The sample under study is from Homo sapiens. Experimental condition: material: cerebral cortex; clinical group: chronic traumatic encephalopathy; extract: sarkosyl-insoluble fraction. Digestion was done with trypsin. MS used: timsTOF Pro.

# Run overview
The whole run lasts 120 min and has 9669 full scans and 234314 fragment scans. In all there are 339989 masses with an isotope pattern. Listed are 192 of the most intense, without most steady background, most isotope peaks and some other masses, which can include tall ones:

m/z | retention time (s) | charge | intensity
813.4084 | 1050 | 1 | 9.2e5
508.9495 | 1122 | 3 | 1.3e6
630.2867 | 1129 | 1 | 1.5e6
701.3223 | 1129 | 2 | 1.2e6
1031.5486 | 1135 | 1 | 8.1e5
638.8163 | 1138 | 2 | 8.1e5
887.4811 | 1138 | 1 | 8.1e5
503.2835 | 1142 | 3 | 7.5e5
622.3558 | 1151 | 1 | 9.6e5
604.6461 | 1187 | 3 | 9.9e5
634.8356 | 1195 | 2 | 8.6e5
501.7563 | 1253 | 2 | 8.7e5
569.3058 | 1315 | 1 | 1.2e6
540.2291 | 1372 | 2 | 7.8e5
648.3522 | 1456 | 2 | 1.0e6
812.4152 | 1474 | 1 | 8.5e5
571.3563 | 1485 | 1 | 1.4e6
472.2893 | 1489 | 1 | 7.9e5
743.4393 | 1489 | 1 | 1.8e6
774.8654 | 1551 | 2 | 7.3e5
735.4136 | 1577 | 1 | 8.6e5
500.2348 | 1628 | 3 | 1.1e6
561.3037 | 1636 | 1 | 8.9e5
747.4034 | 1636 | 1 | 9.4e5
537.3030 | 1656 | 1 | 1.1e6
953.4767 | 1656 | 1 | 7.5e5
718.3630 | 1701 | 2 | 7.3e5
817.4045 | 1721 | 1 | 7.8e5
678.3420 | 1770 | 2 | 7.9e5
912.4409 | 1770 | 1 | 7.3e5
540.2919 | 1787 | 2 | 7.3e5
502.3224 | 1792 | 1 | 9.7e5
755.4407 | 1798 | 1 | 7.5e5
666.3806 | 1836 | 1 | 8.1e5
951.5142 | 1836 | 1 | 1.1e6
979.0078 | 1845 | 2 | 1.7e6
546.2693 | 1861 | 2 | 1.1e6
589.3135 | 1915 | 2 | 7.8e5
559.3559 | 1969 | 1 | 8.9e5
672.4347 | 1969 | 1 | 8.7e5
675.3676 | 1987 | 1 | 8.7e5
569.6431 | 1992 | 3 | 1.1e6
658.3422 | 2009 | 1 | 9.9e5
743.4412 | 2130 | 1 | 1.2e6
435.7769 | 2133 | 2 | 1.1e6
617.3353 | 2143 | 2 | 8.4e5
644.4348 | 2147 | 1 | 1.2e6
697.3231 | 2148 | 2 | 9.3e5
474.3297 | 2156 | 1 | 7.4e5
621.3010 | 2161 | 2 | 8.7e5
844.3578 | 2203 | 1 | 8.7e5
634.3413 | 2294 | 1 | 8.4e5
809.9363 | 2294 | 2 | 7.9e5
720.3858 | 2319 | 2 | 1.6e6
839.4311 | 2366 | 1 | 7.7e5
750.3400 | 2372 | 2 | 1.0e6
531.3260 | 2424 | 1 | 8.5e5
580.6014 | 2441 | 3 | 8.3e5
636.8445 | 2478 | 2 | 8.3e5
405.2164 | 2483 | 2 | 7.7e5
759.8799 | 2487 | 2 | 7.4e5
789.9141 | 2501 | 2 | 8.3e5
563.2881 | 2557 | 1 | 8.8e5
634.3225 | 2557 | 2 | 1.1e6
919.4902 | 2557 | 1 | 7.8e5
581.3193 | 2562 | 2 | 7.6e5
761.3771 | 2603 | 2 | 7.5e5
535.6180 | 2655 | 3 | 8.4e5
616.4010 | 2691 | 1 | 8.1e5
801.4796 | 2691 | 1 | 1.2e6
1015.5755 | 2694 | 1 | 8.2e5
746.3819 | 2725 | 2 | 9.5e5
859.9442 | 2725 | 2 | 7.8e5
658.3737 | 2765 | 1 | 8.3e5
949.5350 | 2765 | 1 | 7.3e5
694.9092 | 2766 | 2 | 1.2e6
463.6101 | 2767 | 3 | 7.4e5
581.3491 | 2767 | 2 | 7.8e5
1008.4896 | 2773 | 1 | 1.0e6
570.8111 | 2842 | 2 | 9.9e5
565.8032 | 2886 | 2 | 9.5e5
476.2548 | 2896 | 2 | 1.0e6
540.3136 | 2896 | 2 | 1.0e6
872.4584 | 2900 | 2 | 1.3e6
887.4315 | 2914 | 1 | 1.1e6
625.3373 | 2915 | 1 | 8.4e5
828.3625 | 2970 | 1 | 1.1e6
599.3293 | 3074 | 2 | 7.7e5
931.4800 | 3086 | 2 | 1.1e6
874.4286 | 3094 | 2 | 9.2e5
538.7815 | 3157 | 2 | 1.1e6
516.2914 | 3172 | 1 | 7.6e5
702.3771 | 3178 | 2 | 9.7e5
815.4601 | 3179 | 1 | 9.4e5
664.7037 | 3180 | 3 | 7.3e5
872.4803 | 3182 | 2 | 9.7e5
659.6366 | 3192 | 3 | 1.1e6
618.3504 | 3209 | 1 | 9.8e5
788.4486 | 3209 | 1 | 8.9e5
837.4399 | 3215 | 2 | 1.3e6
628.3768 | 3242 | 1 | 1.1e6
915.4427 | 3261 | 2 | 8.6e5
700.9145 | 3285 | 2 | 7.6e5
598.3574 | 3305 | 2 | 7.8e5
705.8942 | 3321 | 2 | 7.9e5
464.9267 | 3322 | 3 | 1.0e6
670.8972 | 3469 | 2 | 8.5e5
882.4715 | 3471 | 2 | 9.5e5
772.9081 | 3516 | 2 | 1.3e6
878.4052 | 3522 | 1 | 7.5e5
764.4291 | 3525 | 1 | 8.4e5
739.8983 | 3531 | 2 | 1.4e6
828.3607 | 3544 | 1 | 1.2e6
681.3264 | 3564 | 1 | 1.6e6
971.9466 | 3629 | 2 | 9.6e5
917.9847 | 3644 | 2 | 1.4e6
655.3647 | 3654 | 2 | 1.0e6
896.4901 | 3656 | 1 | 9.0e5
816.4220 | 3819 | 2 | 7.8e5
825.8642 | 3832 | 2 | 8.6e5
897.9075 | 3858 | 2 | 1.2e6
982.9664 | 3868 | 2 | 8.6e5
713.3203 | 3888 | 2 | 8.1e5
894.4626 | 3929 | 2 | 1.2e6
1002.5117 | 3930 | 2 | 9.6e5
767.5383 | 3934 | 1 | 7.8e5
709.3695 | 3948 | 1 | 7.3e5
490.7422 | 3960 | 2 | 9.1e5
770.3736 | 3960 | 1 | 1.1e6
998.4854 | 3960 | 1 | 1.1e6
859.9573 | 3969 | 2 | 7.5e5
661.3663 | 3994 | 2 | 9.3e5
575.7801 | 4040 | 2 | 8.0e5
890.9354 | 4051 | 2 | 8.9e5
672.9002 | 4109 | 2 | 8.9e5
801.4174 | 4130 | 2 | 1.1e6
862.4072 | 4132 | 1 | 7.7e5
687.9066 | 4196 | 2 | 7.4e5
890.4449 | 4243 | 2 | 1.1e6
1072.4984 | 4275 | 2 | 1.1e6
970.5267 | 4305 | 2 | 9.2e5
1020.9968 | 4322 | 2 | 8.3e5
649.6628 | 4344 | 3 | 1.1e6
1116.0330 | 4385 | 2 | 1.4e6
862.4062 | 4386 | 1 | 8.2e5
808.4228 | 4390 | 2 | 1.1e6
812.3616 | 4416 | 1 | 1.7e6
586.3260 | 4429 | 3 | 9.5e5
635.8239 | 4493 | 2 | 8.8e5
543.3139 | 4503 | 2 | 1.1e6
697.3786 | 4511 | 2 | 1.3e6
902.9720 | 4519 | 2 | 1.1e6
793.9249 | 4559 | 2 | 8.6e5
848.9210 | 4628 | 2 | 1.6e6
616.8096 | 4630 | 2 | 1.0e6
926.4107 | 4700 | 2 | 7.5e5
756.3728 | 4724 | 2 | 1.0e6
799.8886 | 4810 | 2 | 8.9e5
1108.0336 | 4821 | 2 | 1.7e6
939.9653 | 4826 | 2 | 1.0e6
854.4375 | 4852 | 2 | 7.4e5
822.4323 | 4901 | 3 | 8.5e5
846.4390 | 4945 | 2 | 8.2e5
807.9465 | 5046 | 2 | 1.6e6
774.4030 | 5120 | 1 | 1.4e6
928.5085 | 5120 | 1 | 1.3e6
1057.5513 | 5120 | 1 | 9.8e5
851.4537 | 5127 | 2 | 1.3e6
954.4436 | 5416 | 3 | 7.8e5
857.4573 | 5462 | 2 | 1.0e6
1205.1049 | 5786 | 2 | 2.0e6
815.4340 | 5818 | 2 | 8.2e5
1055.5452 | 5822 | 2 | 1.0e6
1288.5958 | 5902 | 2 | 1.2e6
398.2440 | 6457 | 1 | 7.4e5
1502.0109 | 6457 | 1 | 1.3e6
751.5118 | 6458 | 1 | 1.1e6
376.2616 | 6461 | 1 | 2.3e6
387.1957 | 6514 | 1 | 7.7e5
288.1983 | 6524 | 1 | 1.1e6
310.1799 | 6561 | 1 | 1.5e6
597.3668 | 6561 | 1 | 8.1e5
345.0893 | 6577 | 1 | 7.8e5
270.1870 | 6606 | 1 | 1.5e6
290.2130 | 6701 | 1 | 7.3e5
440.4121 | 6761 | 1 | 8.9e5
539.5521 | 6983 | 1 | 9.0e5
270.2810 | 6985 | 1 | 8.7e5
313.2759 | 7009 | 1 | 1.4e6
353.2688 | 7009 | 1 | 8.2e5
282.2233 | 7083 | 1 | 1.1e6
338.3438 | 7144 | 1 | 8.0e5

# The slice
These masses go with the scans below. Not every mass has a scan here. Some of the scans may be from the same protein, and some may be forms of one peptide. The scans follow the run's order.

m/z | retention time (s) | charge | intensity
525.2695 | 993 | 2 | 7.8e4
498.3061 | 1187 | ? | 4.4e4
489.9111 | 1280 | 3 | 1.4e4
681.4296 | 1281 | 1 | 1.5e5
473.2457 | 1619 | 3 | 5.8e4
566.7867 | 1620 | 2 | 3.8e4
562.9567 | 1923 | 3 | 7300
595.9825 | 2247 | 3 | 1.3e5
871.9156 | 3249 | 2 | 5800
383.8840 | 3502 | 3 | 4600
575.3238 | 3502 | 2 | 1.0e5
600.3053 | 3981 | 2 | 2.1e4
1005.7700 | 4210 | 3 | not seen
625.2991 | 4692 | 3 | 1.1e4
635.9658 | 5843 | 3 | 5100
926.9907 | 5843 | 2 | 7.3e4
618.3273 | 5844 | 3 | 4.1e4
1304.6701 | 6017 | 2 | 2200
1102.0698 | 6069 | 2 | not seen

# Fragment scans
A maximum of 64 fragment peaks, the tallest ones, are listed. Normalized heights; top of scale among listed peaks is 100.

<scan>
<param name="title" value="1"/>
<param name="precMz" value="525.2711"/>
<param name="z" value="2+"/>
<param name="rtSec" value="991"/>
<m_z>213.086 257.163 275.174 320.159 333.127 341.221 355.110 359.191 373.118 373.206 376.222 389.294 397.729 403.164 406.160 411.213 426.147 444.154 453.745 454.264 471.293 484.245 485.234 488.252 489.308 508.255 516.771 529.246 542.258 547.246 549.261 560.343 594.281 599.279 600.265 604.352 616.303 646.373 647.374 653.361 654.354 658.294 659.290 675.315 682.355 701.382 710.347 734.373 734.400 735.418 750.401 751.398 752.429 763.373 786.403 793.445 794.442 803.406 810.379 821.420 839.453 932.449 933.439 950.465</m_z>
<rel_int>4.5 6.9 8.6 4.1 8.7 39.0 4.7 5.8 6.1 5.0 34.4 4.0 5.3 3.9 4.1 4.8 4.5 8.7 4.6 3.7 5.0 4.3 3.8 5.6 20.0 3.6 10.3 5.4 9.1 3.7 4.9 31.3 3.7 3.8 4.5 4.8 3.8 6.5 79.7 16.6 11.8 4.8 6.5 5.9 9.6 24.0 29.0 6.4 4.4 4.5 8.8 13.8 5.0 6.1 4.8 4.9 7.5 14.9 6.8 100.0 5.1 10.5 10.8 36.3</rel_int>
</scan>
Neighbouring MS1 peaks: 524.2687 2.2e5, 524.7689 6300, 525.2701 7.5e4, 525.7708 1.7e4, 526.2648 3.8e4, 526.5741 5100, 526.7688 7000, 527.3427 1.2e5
Peptide: VEC[+71.0371]SALTQK
Confidence: 0.99
Could also be: n/a
Protein: Cell division control protein 42 homolog (CDC42, P60953) (or a close relative)
Fragment ions: 275.174 is y(2), 376.222 is y(3), 489.308 is y(4), 560.343 is y(5), 647.374 is y(6), 821.420 is y(7), 411.213 is y(7)^2, 950.465 is y(8), 403.164 is b(3), 257.163 is y(2)-H2O, 359.191 is y(3)-NH3, 471.293 is y(4)-H2O, 803.406 is y(7)-H2O, 932.449 is y(8)-H2O, 933.439 is y(8)-NH3, 333.127 is internal-C[+71.0371]SA, 373.206 is internal-SALT

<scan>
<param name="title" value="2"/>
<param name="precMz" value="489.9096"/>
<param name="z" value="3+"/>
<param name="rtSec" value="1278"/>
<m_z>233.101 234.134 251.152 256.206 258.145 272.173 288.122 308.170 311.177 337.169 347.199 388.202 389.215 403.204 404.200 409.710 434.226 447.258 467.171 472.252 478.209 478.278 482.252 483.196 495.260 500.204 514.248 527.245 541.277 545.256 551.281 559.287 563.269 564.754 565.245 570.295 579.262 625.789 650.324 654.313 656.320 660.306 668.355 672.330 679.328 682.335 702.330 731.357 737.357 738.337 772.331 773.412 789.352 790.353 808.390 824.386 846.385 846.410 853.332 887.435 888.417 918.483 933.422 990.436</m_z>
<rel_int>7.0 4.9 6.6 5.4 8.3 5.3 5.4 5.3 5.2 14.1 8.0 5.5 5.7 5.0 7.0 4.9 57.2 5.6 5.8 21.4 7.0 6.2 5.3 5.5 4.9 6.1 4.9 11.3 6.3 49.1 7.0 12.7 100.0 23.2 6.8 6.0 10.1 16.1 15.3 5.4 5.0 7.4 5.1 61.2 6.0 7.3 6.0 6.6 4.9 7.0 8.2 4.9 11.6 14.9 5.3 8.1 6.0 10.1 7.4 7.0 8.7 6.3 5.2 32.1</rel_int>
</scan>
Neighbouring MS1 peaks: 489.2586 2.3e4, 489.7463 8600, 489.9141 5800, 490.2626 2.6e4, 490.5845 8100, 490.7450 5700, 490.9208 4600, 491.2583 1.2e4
Peptide: NIIHGSDS[-18.0106]VESAEK
Confidence: 0.70
Could also be: NIIHGSDSVE[-18.0106]SAEK (prob. 0.10)
Too few site-determining ions to place the modification firmly.
Protein: Nucleoside diphosphate kinase A (NME1, P15531)
Fragment ions, taking the likeliest candidate: 347.199 is y(3), 434.226 is y(4), 563.269 is y(5), 731.357 is y(7), 846.385 is y(8), 933.422 is y(9), 990.436 is y(10), 478.278 is b(4), 737.357 is b(7), 258.145 is y(2)-H2O, 545.256 is y(5)-H2O, 789.352 is b(8)-NH3, 887.435 is b(9)-H2O, 888.417 is b(9)-NH3, 251.152 is internal-IH, 288.122 is internal-ESA, 308.170 is internal-IHG

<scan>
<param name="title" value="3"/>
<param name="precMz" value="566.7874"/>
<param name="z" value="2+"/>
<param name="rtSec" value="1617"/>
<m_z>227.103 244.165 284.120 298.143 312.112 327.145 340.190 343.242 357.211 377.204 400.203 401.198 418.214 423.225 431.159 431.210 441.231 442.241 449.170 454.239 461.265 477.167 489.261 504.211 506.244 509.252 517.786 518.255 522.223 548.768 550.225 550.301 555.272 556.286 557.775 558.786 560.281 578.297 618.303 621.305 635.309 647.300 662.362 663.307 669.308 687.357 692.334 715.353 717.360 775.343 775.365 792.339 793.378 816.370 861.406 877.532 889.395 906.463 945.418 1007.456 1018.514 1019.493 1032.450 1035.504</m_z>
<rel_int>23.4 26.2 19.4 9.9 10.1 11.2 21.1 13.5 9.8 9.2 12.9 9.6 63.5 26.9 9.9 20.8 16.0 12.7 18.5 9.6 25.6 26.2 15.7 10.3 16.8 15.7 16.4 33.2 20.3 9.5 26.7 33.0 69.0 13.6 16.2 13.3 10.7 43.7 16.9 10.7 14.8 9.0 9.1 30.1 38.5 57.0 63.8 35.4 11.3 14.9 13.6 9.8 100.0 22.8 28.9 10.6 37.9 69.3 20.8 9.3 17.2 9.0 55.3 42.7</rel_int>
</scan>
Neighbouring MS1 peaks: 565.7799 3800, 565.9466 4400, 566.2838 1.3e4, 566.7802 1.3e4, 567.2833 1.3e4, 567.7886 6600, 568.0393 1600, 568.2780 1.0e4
Peptide: PEITHHC[+71.0371]PK
Confidence: 0.99
Could also be: n/a
Protein: Cell division control protein 42 homolog (CDC42, P60953)
Fragment ions: 244.165 is y(2), 418.214 is y(3), 555.272 is y(4), 692.334 is y(5), 793.378 is y(6), 906.463 is y(7), 1035.504 is y(8), 518.255 is y(8)^2, 227.103 is b(2), 340.190 is b(3), 441.231 is b(4), 578.297 is b(5), 715.353 is b(6), 889.395 is b(7), 400.203 is y(3)-H2O, 775.365 is y(6)-H2O, 509.252 is y(8)-H2O^2, 423.225 is b(4)-H2O, 560.281 is b(5)-H2O, 550.301 is a(5), 687.357 is a(6), 861.406 is a(7), 557.775 is precursor-H2O^2, 284.120 is internal-HC[+71.0371]-CO, 312.112 is internal-HC[+71.0371], 449.170 is internal-HHC[+71.0371], 489.261 is internal-ITHH

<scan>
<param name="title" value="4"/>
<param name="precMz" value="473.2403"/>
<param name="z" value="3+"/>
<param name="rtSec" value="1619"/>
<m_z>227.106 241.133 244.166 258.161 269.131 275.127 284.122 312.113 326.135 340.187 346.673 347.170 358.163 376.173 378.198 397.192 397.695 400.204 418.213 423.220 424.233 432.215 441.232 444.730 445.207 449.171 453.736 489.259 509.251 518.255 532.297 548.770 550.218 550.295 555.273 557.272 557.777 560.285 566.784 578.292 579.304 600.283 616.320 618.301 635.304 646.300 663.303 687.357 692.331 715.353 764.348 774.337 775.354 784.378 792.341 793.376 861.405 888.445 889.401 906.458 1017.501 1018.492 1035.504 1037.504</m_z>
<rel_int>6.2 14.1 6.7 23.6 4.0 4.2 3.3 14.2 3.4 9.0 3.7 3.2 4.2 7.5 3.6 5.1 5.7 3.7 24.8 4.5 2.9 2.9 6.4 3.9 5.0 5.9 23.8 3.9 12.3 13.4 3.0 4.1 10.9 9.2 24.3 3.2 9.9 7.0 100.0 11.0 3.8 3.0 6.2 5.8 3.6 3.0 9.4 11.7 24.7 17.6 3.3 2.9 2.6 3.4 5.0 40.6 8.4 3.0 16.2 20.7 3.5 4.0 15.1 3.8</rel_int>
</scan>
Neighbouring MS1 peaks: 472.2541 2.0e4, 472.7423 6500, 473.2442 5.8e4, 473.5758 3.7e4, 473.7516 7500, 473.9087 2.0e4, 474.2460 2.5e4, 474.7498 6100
Relative to scan 3, this peptide measures about 285.14 Da heavier. Shared peaks include that scan's y(2), y(3), y(4), y(5), y(6), y(7), y(8) and y(8)^2.
Peptide: WVPEITHHC[+71.0371]PK
Confidence: 0.99
Could also be: n/a
Protein: Cell division control protein 42 homolog (CDC42, P60953)
Fragment ions: 244.166 is y(2), 418.213 is y(3), 555.273 is y(4), 692.331 is y(5), 346.673 is y(5)^2, 793.376 is y(6), 397.192 is y(6)^2, 906.458 is y(7), 453.736 is y(7)^2, 1035.504 is y(8), 518.255 is y(8)^2, 566.784 is y(9)^2, 616.320 is y(10)^2, 400.204 is y(3)-H2O, 888.445 is y(7)-H2O, 444.730 is y(7)-H2O^2, 1017.501 is y(8)-H2O, 1018.492 is y(8)-NH3, 509.251 is y(8)-H2O^2, 557.777 is y(9)-H2O^2, 423.220 is b(7)-H2O^2, 258.161 is a(2), 275.127 is internal-HH, 312.113 is internal-HC[+71.0371], 340.187 is internal-PEI, 358.163 is internal-THH-H2O, 376.173 is internal-THH, 441.232 is internal-PEIT, 449.171 is internal-HHC[+71.0371], 489.259 is internal-ITHH, 550.218 is internal-THHC[+71.0371], 578.292 is internal-PEITH, 715.353 is internal-PEITHH

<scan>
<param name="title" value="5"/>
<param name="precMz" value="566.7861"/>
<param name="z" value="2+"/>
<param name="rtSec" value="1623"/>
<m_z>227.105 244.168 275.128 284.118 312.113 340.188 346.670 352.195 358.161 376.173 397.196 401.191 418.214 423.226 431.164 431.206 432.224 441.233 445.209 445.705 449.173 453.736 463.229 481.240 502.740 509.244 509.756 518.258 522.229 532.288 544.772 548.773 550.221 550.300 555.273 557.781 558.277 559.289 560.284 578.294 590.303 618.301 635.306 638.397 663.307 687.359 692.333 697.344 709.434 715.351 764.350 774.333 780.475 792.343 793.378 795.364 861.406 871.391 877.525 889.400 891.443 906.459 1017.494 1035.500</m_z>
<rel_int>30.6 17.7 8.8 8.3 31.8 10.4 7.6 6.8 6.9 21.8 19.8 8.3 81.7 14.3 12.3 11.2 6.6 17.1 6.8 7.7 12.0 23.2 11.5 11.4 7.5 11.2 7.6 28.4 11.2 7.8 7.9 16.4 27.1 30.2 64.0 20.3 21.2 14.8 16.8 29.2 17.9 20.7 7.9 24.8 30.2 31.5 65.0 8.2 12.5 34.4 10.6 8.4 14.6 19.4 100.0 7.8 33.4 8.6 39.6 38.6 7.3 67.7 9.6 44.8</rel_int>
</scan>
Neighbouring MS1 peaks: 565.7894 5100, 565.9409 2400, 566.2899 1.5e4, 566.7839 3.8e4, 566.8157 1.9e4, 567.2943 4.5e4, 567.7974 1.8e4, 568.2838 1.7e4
The same precursor as scan 3 and at about the same time. The peaks in common include that scan's y(2), y(3), y(4), y(5), y(6), y(7), y(8) and y(8)^2.
Peptide: PEITHHC[+71.0371]PK
Confidence: 0.99
Could also be: n/a
Protein: Cell division control protein 42 homolog (CDC42, P60953)
Fragment ions: 244.168 is y(2), 418.214 is y(3), 555.273 is y(4), 692.333 is y(5), 346.670 is y(5)^2, 793.378 is y(6), 397.196 is y(6)^2, 906.459 is y(7), 453.736 is y(7)^2, 1035.500 is y(8), 518.258 is y(8)^2, 227.105 is b(2), 340.188 is b(3), 441.233 is b(4), 578.294 is b(5), 715.351 is b(6), 889.400 is b(7), 445.209 is b(7)^2, 401.191 is y(3)-NH3, 1017.494 is y(8)-H2O, 509.244 is y(8)-H2O^2, 423.226 is b(4)-H2O, 560.284 is b(5)-H2O, 697.344 is b(6)-H2O, 871.391 is b(7)-H2O, 550.300 is a(5), 687.359 is a(6), 861.406 is a(7), 557.781 is precursor-H2O^2, 558.277 is precursor-NH3^2, 275.128 is internal-HH, 284.118 is internal-HC[+71.0371]-CO, 312.113 is internal-HC[+71.0371], 358.161 is internal-THH-H2O, 376.173 is internal-THH, 449.173 is internal-HHC[+71.0371], 481.240 is internal-EITH, 550.221 is internal-THHC[+71.0371]

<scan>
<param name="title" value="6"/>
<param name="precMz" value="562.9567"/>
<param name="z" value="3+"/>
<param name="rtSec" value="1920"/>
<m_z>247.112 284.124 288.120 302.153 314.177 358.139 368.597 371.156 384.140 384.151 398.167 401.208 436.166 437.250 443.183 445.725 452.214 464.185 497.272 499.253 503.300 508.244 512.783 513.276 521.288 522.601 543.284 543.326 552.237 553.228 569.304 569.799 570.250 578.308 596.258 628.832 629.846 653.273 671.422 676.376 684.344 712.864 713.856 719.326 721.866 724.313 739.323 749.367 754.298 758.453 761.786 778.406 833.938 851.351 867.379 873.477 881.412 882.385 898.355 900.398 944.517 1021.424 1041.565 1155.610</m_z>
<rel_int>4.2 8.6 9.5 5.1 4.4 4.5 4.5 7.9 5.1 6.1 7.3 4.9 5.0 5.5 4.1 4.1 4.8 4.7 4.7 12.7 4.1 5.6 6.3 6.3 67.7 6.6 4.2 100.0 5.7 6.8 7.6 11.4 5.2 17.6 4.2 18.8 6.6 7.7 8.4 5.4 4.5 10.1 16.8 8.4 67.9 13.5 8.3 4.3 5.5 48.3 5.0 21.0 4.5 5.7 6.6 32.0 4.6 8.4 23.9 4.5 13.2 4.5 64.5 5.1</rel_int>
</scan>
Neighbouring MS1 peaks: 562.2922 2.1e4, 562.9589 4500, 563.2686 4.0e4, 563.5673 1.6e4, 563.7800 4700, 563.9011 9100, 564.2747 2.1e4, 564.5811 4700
Peptide: MLGETNPADSKPGTIR
Confidence: 0.99
Could also be: n/a
Protein: Nucleoside diphosphate kinase A (NME1, P15531) (or a close relative)
Fragment ions: 543.326 is y(5), 671.422 is y(6), 758.453 is y(7), 873.477 is y(8), 944.517 is y(9), 1041.565 is y(10), 521.288 is y(10)^2, 1155.610 is y(11), 578.308 is y(11)^2, 628.832 is y(12)^2, 721.866 is y(14)^2, 778.406 is y(15)^2, 302.153 is b(3), 569.304 is y(11)-H2O^2, 569.799 is y(11)-NH3^2, 684.344 is y(13)-H2O^2, 712.864 is y(14)-H2O^2, 284.124 is internal-PAD, 288.120 is internal-GET, 371.156 is internal-PADS, 398.167 is internal-NPAD, 499.253 is internal-PADSK

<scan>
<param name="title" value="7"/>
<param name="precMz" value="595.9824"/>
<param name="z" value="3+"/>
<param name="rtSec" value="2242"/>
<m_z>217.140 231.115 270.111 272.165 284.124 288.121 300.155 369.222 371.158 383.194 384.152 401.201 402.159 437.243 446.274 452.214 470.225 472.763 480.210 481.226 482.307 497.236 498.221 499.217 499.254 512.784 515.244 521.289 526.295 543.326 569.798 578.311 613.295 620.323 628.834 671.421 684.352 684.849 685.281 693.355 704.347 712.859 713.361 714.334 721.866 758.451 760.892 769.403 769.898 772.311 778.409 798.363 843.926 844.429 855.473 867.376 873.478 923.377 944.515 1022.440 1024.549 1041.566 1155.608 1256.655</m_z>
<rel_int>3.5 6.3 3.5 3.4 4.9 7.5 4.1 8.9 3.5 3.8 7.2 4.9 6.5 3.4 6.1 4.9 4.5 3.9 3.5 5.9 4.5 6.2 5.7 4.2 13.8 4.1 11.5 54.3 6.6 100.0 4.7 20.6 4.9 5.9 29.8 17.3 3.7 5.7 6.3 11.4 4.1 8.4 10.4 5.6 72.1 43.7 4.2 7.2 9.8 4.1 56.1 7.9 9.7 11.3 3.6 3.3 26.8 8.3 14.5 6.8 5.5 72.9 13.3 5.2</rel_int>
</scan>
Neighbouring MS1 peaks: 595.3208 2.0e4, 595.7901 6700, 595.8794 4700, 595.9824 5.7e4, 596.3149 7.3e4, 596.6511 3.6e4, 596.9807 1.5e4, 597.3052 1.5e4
Relative to scan 6, the neutral mass is about 99.08 Da heavier. Shared peaks include scan 6's y(9), y(10), y(10)^2, y(11), y(11)^2, y(12)^2, y(14)^2 and y(15)^2.
Peptide: VMLGETNPADSKPGTIR
Confidence: 0.99
Could also be: n/a
Protein: Nucleoside diphosphate kinase A (NME1, P15531) (or a close relative)
Fragment ions: 446.274 is y(4), 543.326 is y(5), 272.165 is y(5)^2, 671.421 is y(6), 758.451 is y(7), 873.478 is y(8), 437.243 is y(8)^2, 944.515 is y(9), 472.763 is y(9)^2, 1041.566 is y(10), 521.289 is y(10)^2, 1155.608 is y(11), 578.311 is y(11)^2, 1256.655 is y(12), 628.834 is y(12)^2, 693.355 is y(13)^2, 721.866 is y(14)^2, 778.409 is y(15)^2, 843.926 is y(16)^2, 231.115 is b(2), 526.295 is y(5)-NH3, 855.473 is y(8)-H2O, 1024.549 is y(10)-NH3, 569.798 is y(11)-NH3^2, 620.323 is y(12)-NH3^2, 684.352 is y(13)-H2O^2, 684.849 is y(13)-NH3^2, 712.859 is y(14)-H2O^2, 769.403 is y(15)-H2O^2, 769.898 is y(15)-NH3^2, 613.295 is b(6)-H2O, 270.111 is internal-GET-H2O, 284.124 is internal-PAD, 288.121 is internal-GET, 300.155 is internal-LGE, 371.158 is internal-PADS, 401.201 is internal-LGET, 402.159 is internal-GETN, 499.254 is internal-PADSK, 713.361 is y(14)-H2O^2 iso1, 844.429 is y(16)^2 iso1

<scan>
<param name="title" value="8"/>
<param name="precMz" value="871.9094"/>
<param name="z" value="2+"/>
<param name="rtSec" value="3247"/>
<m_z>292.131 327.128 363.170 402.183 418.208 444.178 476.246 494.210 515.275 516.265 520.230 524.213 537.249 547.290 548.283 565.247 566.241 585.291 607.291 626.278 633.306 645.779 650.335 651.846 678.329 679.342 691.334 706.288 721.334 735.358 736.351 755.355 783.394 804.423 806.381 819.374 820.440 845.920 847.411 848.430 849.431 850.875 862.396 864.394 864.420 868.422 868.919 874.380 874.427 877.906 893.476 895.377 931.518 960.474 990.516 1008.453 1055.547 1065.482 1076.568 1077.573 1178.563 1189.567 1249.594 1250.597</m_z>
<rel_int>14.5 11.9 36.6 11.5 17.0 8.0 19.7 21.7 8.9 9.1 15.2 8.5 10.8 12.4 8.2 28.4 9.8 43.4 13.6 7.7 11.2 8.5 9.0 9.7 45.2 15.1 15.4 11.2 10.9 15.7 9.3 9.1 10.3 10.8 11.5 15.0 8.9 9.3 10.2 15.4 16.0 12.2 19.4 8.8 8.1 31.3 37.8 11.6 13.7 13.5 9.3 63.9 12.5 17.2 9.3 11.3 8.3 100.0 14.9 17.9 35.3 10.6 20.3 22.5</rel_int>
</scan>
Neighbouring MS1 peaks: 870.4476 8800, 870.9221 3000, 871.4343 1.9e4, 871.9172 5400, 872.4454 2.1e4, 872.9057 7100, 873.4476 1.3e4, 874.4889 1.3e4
Peptide: YGAAMALGIC[+71.0371]C[+71.0371]AGTGNK
Confidence: 0.99
Could also be: n/a
Protein: 26S proteasome non-ATPase regulatory subunit 1 (PSMD1, Q99460)
Fragment ions: 476.246 is y(5), 547.290 is y(6), 721.334 is y(7), 895.377 is y(8), 1008.453 is y(9), 1065.482 is y(10), 1178.563 is y(11), 1249.594 is y(12), 292.131 is b(3), 363.170 is b(4), 494.210 is b(5), 565.247 is b(6), 678.329 is b(7), 735.358 is b(8), 848.430 is b(9), 537.249 is a(6), 650.335 is a(7), 820.440 is a(9), 849.431 is b(9) iso1, 1250.597 is y(12) iso1

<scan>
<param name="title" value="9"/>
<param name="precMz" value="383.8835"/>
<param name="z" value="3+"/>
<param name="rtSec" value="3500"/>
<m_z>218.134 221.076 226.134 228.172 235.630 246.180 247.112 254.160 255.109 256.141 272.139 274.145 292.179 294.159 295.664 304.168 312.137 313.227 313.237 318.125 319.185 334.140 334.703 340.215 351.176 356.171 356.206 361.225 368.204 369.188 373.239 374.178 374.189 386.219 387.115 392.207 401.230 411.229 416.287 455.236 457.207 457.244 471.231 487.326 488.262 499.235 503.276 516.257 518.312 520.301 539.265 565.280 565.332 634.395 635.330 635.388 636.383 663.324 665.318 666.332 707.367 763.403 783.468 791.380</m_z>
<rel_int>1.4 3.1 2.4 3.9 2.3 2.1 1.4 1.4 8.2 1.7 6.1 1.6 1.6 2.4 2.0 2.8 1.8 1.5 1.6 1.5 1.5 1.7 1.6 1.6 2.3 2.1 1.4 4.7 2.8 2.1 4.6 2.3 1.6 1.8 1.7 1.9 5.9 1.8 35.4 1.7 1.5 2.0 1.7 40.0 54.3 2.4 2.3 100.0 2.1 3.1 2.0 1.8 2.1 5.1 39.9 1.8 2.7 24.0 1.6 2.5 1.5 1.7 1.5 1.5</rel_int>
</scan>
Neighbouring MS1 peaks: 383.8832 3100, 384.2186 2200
Peptide: DRPFFAGLVK
Confidence: 0.99
Could also be: n/a
Protein: Nucleoside diphosphate kinase A (NME1, P15531) (or a close relative)
Fragment ions: 246.180 is y(2), 416.287 is y(4), 487.326 is y(5), 634.395 is y(6), 272.139 is b(2), 369.188 is b(3), 516.257 is b(4), 663.324 is b(5), 791.380 is b(7), 228.172 is y(2)-H2O, 255.109 is b(2)-NH3, 351.176 is b(3)-H2O, 499.235 is b(4)-NH3, 488.262 is a(4), 635.330 is a(5), 254.160 is internal-RP, 401.230 is internal-RPF

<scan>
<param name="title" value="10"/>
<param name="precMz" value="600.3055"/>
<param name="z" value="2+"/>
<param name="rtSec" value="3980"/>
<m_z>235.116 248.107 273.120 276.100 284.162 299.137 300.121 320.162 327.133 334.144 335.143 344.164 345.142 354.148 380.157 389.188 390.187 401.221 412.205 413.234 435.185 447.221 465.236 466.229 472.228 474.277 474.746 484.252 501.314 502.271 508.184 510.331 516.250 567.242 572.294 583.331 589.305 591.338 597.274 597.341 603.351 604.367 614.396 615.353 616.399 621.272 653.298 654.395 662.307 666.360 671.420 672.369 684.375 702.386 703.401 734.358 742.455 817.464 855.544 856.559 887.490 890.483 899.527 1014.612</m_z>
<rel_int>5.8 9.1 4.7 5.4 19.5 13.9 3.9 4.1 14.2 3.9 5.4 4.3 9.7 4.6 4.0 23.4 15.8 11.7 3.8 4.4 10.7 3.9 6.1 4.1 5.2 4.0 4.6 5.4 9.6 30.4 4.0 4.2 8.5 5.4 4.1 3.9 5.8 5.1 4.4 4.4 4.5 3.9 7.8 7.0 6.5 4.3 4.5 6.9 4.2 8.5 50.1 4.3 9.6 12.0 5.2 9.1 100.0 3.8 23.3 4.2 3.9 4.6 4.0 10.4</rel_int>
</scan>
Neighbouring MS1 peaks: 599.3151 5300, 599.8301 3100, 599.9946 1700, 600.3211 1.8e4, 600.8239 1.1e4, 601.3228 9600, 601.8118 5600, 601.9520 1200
Peptide: TC[+71.0371]LLISYTTN
Confidence: 0.98
Could also be: n/a
Protein: Cell division control protein 42 homolog (CDC42, P60953) (or a close relative)
Fragment ions: 276.100 is b(2), 389.188 is b(3), 502.271 is b(4), 615.353 is b(5), 702.386 is b(6), 567.242 is y(5)-H2O, 484.252 is b(4)-H2O, 597.341 is b(5)-H2O, 684.375 is b(6)-H2O, 248.107 is a(2), 474.277 is a(4)

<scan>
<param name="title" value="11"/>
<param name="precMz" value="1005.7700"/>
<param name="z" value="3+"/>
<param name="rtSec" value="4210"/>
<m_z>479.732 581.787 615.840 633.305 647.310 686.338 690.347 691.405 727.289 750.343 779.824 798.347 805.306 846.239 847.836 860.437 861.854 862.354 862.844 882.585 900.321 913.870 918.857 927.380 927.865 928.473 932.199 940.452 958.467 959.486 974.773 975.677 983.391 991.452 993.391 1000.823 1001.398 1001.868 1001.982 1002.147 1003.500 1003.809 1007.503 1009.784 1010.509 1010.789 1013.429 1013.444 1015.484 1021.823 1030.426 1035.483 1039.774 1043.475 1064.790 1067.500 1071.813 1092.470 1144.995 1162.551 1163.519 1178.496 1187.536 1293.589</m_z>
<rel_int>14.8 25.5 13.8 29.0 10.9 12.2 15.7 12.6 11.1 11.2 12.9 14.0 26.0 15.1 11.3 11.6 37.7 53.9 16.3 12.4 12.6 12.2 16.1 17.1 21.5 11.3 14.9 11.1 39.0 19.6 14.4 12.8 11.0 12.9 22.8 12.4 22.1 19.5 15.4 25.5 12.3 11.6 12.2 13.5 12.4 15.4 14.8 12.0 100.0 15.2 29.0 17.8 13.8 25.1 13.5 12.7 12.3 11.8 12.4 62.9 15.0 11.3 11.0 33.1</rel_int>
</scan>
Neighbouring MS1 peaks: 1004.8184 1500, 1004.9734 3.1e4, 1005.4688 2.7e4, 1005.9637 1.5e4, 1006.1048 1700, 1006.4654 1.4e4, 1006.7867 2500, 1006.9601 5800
Peptide: SLDQTDM[+15.9949]HGDSEYNIMFGPDIC[+71.0371]GPGTK
Confidence: 0.85
Could also be: n/a
Protein: Calreticulin (CALR, P27797)
Fragment ions: 633.305 is y(6), 958.467 is y(9), 479.732 is y(9)^2, 1015.484 is y(10), 1162.551 is y(11), 581.787 is y(11)^2, 1293.589 is y(12), 647.310 is y(12)^2, 1178.496 is y(21)^2, 1001.398 is b(9), 805.306 is b(14)^2, 861.854 is b(15)^2, 927.380 is b(16)^2, 940.452 is y(9)-H2O, 983.391 is b(9)-H2O, 918.857 is b(16)-NH3^2, 862.354 is b(15)^2 iso1

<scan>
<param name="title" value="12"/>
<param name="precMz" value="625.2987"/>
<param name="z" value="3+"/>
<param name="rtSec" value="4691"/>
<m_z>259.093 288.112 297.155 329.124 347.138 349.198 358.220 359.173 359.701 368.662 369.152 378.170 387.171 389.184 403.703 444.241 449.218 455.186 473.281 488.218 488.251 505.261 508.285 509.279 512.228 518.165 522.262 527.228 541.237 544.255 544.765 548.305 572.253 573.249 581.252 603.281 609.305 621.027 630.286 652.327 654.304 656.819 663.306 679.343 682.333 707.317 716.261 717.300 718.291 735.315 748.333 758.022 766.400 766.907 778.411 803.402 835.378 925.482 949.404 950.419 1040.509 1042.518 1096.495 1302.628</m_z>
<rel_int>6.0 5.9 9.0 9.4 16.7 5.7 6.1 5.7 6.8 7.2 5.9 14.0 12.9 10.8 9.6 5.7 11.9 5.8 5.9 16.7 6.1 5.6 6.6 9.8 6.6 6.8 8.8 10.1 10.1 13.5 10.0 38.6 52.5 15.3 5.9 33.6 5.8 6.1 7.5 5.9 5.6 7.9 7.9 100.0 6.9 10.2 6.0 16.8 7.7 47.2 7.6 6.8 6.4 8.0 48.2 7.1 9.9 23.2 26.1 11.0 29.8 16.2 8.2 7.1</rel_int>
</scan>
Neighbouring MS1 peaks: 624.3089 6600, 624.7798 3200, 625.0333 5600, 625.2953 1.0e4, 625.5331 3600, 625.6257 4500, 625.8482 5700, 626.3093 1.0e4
Peptide: C[+71.0371]TAPQYVDFVMSSVQK
Confidence: 0.99
Could also be: n/a
Protein: MOB kinase activator 2 (MOB2, Q70IA6)
Fragment ions: 548.305 is y(5), 679.343 is y(6), 778.411 is y(7), 925.482 is y(8), 1040.509 is y(9), 1302.628 is y(11), 347.138 is b(3), 572.253 is b(5), 735.315 is b(6), 949.404 is b(8), 1096.495 is b(9), 444.241 is y(4)-NH3, 329.124 is b(3)-H2O, 717.300 is b(6)-H2O, 718.291 is b(6)-NH3, 544.255 is a(5), 707.317 is a(6), 297.155 is internal-APQ, 389.184 is internal-PQY, 488.251 is internal-PQYV, 603.281 is internal-PQYVD

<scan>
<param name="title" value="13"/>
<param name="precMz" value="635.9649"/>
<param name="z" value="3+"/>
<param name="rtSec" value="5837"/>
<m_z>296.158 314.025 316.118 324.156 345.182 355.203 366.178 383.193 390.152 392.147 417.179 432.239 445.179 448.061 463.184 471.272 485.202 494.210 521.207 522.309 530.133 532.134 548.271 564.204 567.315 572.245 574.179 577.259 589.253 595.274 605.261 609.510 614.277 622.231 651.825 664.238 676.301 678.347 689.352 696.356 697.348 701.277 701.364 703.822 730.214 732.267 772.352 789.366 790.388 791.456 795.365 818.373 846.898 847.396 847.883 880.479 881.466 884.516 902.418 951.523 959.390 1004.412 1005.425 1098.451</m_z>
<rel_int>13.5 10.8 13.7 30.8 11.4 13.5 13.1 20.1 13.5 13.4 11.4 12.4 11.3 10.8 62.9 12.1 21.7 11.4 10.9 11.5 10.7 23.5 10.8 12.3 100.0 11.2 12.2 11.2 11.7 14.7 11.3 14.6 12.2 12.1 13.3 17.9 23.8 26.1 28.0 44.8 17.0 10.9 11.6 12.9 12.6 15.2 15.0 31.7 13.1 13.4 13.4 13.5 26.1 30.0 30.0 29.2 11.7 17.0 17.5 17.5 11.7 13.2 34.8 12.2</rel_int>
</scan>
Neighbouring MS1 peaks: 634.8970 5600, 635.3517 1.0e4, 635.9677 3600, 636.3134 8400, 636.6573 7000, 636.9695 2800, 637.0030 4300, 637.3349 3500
Peptide: not identified

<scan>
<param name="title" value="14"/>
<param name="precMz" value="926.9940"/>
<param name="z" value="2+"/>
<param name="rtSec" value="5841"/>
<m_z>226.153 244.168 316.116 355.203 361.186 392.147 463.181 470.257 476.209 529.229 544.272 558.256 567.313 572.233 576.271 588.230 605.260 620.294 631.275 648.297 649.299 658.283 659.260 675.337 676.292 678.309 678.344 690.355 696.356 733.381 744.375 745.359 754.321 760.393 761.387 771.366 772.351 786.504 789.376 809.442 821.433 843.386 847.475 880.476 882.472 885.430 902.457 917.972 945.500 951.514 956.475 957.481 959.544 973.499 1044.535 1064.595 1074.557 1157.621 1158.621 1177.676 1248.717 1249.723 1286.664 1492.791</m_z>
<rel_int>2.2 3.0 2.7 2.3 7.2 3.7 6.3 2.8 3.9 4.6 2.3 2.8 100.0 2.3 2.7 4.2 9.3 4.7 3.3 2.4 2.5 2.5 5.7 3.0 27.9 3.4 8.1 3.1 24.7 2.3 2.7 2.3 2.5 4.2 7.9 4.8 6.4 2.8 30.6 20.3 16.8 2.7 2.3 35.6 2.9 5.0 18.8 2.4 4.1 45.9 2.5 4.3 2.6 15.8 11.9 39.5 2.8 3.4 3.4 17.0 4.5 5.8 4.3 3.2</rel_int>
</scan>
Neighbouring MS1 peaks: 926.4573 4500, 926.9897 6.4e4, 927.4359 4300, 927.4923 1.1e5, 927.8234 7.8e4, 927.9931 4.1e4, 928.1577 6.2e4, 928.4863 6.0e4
Peptide: NVFDEAILAALEPPEPK
Confidence: 0.99
Could also be: n/a
Protein: Cell division control protein 42 homolog (CDC42, P60953)
Fragment ions: 244.168 is y(2), 470.257 is y(4), 567.313 is y(5), 696.356 is y(6), 809.442 is y(7), 880.476 is y(8), 951.514 is y(9), 1064.595 is y(10), 1177.676 is y(11), 1248.717 is y(12), 1492.791 is y(14), 361.186 is b(3), 476.209 is b(4), 605.260 is b(5), 676.292 is b(6), 789.376 is b(7), 902.457 is b(8), 973.499 is b(9), 1044.535 is b(10), 1157.621 is b(11), 1286.664 is b(12), 226.153 is y(2)-H2O, 678.344 is y(6)-H2O, 588.230 is b(5)-NH3, 658.283 is b(6)-H2O, 659.260 is b(6)-NH3, 771.366 is b(7)-H2O, 772.351 is b(7)-NH3, 885.430 is b(8)-NH3, 956.475 is b(9)-NH3, 648.297 is a(6), 761.387 is a(7), 945.500 is a(9), 917.972 is precursor-H2O^2, 316.116 is internal-DEA, 392.147 is internal-FDE, 463.181 is internal-FDEA, 1158.621 is b(11) iso1, 1249.723 is y(12) iso1

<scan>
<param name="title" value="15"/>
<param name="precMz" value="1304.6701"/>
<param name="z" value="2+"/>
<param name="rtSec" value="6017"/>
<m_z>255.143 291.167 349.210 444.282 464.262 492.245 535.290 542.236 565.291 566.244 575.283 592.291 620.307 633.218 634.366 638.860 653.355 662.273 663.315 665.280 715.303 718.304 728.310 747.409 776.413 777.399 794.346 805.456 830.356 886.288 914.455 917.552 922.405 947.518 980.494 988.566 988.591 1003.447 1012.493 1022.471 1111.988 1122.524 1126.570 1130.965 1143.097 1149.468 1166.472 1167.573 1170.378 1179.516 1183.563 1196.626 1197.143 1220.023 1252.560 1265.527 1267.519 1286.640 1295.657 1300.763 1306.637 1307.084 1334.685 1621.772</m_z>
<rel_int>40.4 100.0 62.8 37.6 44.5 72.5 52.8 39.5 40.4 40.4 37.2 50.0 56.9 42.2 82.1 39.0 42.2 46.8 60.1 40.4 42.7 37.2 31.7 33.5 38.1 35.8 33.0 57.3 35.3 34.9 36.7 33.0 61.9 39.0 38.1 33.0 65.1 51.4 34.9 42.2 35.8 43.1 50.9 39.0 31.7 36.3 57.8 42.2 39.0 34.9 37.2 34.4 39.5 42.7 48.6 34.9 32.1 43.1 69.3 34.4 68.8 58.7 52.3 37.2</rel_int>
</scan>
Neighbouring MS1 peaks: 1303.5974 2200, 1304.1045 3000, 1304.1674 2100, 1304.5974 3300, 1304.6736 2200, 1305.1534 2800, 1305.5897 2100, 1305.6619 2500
Peptide: TNLYQDDAVTGEAAGLALGLVMLGSK with an M+1 precursor
Confidence: 0.65
Could also be: TN[+0.9840]LYQDDAVTGEAAGLALGLVMLGSK (prob. 0.15); TNLYQ[+0.9840]DDAVTGEAAGLALGLVMLGSK (prob. 0.10)
Protein: 26S proteasome non-ATPase regulatory subunit 1 (PSMD1, Q99460)
Fragment ions, taking the likeliest candidate: 291.167 is y(3), 535.290 is y(5), 634.366 is y(6), 917.552 is y(9), 988.591 is y(10), 1300.763 is y(14), 1196.626 is y(24)^2, 492.245 is b(4), 620.307 is b(5), 718.304 is b(6)-NH3, 1003.447 is b(9)-NH3, 1295.657 is precursor-NH3^2

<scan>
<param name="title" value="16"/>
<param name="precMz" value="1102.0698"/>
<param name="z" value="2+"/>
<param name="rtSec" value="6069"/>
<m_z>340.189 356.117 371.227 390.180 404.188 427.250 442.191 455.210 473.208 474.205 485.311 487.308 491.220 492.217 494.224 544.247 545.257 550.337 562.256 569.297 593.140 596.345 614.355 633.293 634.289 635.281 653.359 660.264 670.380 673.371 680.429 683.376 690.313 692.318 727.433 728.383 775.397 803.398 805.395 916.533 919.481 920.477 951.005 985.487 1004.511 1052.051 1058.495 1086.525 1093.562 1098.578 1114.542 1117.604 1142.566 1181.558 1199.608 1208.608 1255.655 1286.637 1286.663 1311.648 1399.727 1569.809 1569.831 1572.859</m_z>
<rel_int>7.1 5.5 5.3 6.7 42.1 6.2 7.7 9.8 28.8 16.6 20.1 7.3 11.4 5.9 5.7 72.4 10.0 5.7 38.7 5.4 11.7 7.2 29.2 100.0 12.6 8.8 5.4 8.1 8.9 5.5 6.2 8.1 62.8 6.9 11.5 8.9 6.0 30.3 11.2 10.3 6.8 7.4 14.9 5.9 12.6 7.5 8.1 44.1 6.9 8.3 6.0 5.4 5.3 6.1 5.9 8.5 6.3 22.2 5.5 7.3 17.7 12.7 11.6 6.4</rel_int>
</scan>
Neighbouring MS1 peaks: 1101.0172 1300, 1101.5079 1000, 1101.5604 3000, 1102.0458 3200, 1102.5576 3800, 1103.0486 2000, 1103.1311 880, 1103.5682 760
Peptide: [+43.0058]-M[+15.9949]ITSAAGIISLLDEDEPQLK
Confidence: 0.40
Could also be: n/a
Protein: 26S proteasome non-ATPase regulatory subunit 1 (PSMD1, Q99460), if the peptide is right
Fragment ions: 485.311 is y(4), 614.355 is y(5), 1086.525 is y(9), 1199.608 is y(10), 1286.637 is y(11), 1399.727 is y(12), 1569.831 is y(14), 492.217 is b(4), 634.289 is b(6), 1004.511 is b(10), 1117.604 is b(11), 371.227 is y(3)-NH3, 596.345 is y(5)-H2O, 474.205 is b(4)-H2O, 1093.562 is precursor-NH3^2

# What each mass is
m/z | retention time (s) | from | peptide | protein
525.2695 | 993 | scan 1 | VEC[+71.0371]SALTQK | CDC42 (or a close relative)
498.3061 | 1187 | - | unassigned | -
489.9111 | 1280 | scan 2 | NIIHGSDS[-18.0106]VESAEK (site uncertain) | NME1
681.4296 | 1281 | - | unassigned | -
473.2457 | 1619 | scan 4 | WVPEITHHC[+71.0371]PK | CDC42
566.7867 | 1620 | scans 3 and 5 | PEITHHC[+71.0371]PK | CDC42
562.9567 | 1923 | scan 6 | MLGETNPADSKPGTIR | NME1 (or a close relative)
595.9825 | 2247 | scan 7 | VMLGETNPADSKPGTIR | NME1 (or a close relative)
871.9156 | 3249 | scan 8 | YGAAMALGIC[+71.0371]C[+71.0371]AGTGNK | PSMD1
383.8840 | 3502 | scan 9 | DRPFFAGLVK | NME1 (or a close relative)
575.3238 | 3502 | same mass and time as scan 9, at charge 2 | DRPFFAGLVK | NME1 (or a close relative)
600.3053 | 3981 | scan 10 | TC[+71.0371]LLISYTTN | CDC42 (or a close relative)
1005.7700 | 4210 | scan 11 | SLDQTDM[+15.9949]HGDSEYNIMFGPDIC[+71.0371]GPGTK | CALR
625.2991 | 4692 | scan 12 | C[+71.0371]TAPQYVDFVMSSVQK | MOB2
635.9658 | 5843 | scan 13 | unassigned | -
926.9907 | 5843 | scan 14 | NVFDEAILAALEPPEPK | CDC42
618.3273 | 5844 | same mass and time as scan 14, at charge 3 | NVFDEAILAALEPPEPK | CDC42
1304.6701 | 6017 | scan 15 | TNLYQDDAVTGEAAGLALGLVMLGSK with an M+1 precursor (modification uncertain) | PSMD1
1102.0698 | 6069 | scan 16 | [+43.0058]-M[+15.9949]ITSAAGIISLLDEDEPQLK (only a guess) | PSMD1, if the peptide is right

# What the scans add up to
- Scans 1, 3, 4, 5, 10 and 14: 5 peptides of Cell division control protein 42 homolog (CDC42, P60953). These scans cover residues 17-26, 97-107, 155-163 and 167-183 of its 191 residues. 2 of the peptides could also come from a close relative.
- Scans 2, 6, 7 and 9: 4 peptides of Nucleoside diphosphate kinase A (NME1, P15531). These scans cover residues 57-66, 89-105 and 115-128 of its 152 residues. 3 of the peptides could also come from a close relative.
- Scans 8 and 15: 2 peptides of 26S proteasome non-ATPase regulatory subunit 1 (PSMD1, Q99460). These scans cover residues 499-524 and 650-666 of its 953 residues. Scan 16 may belong here too.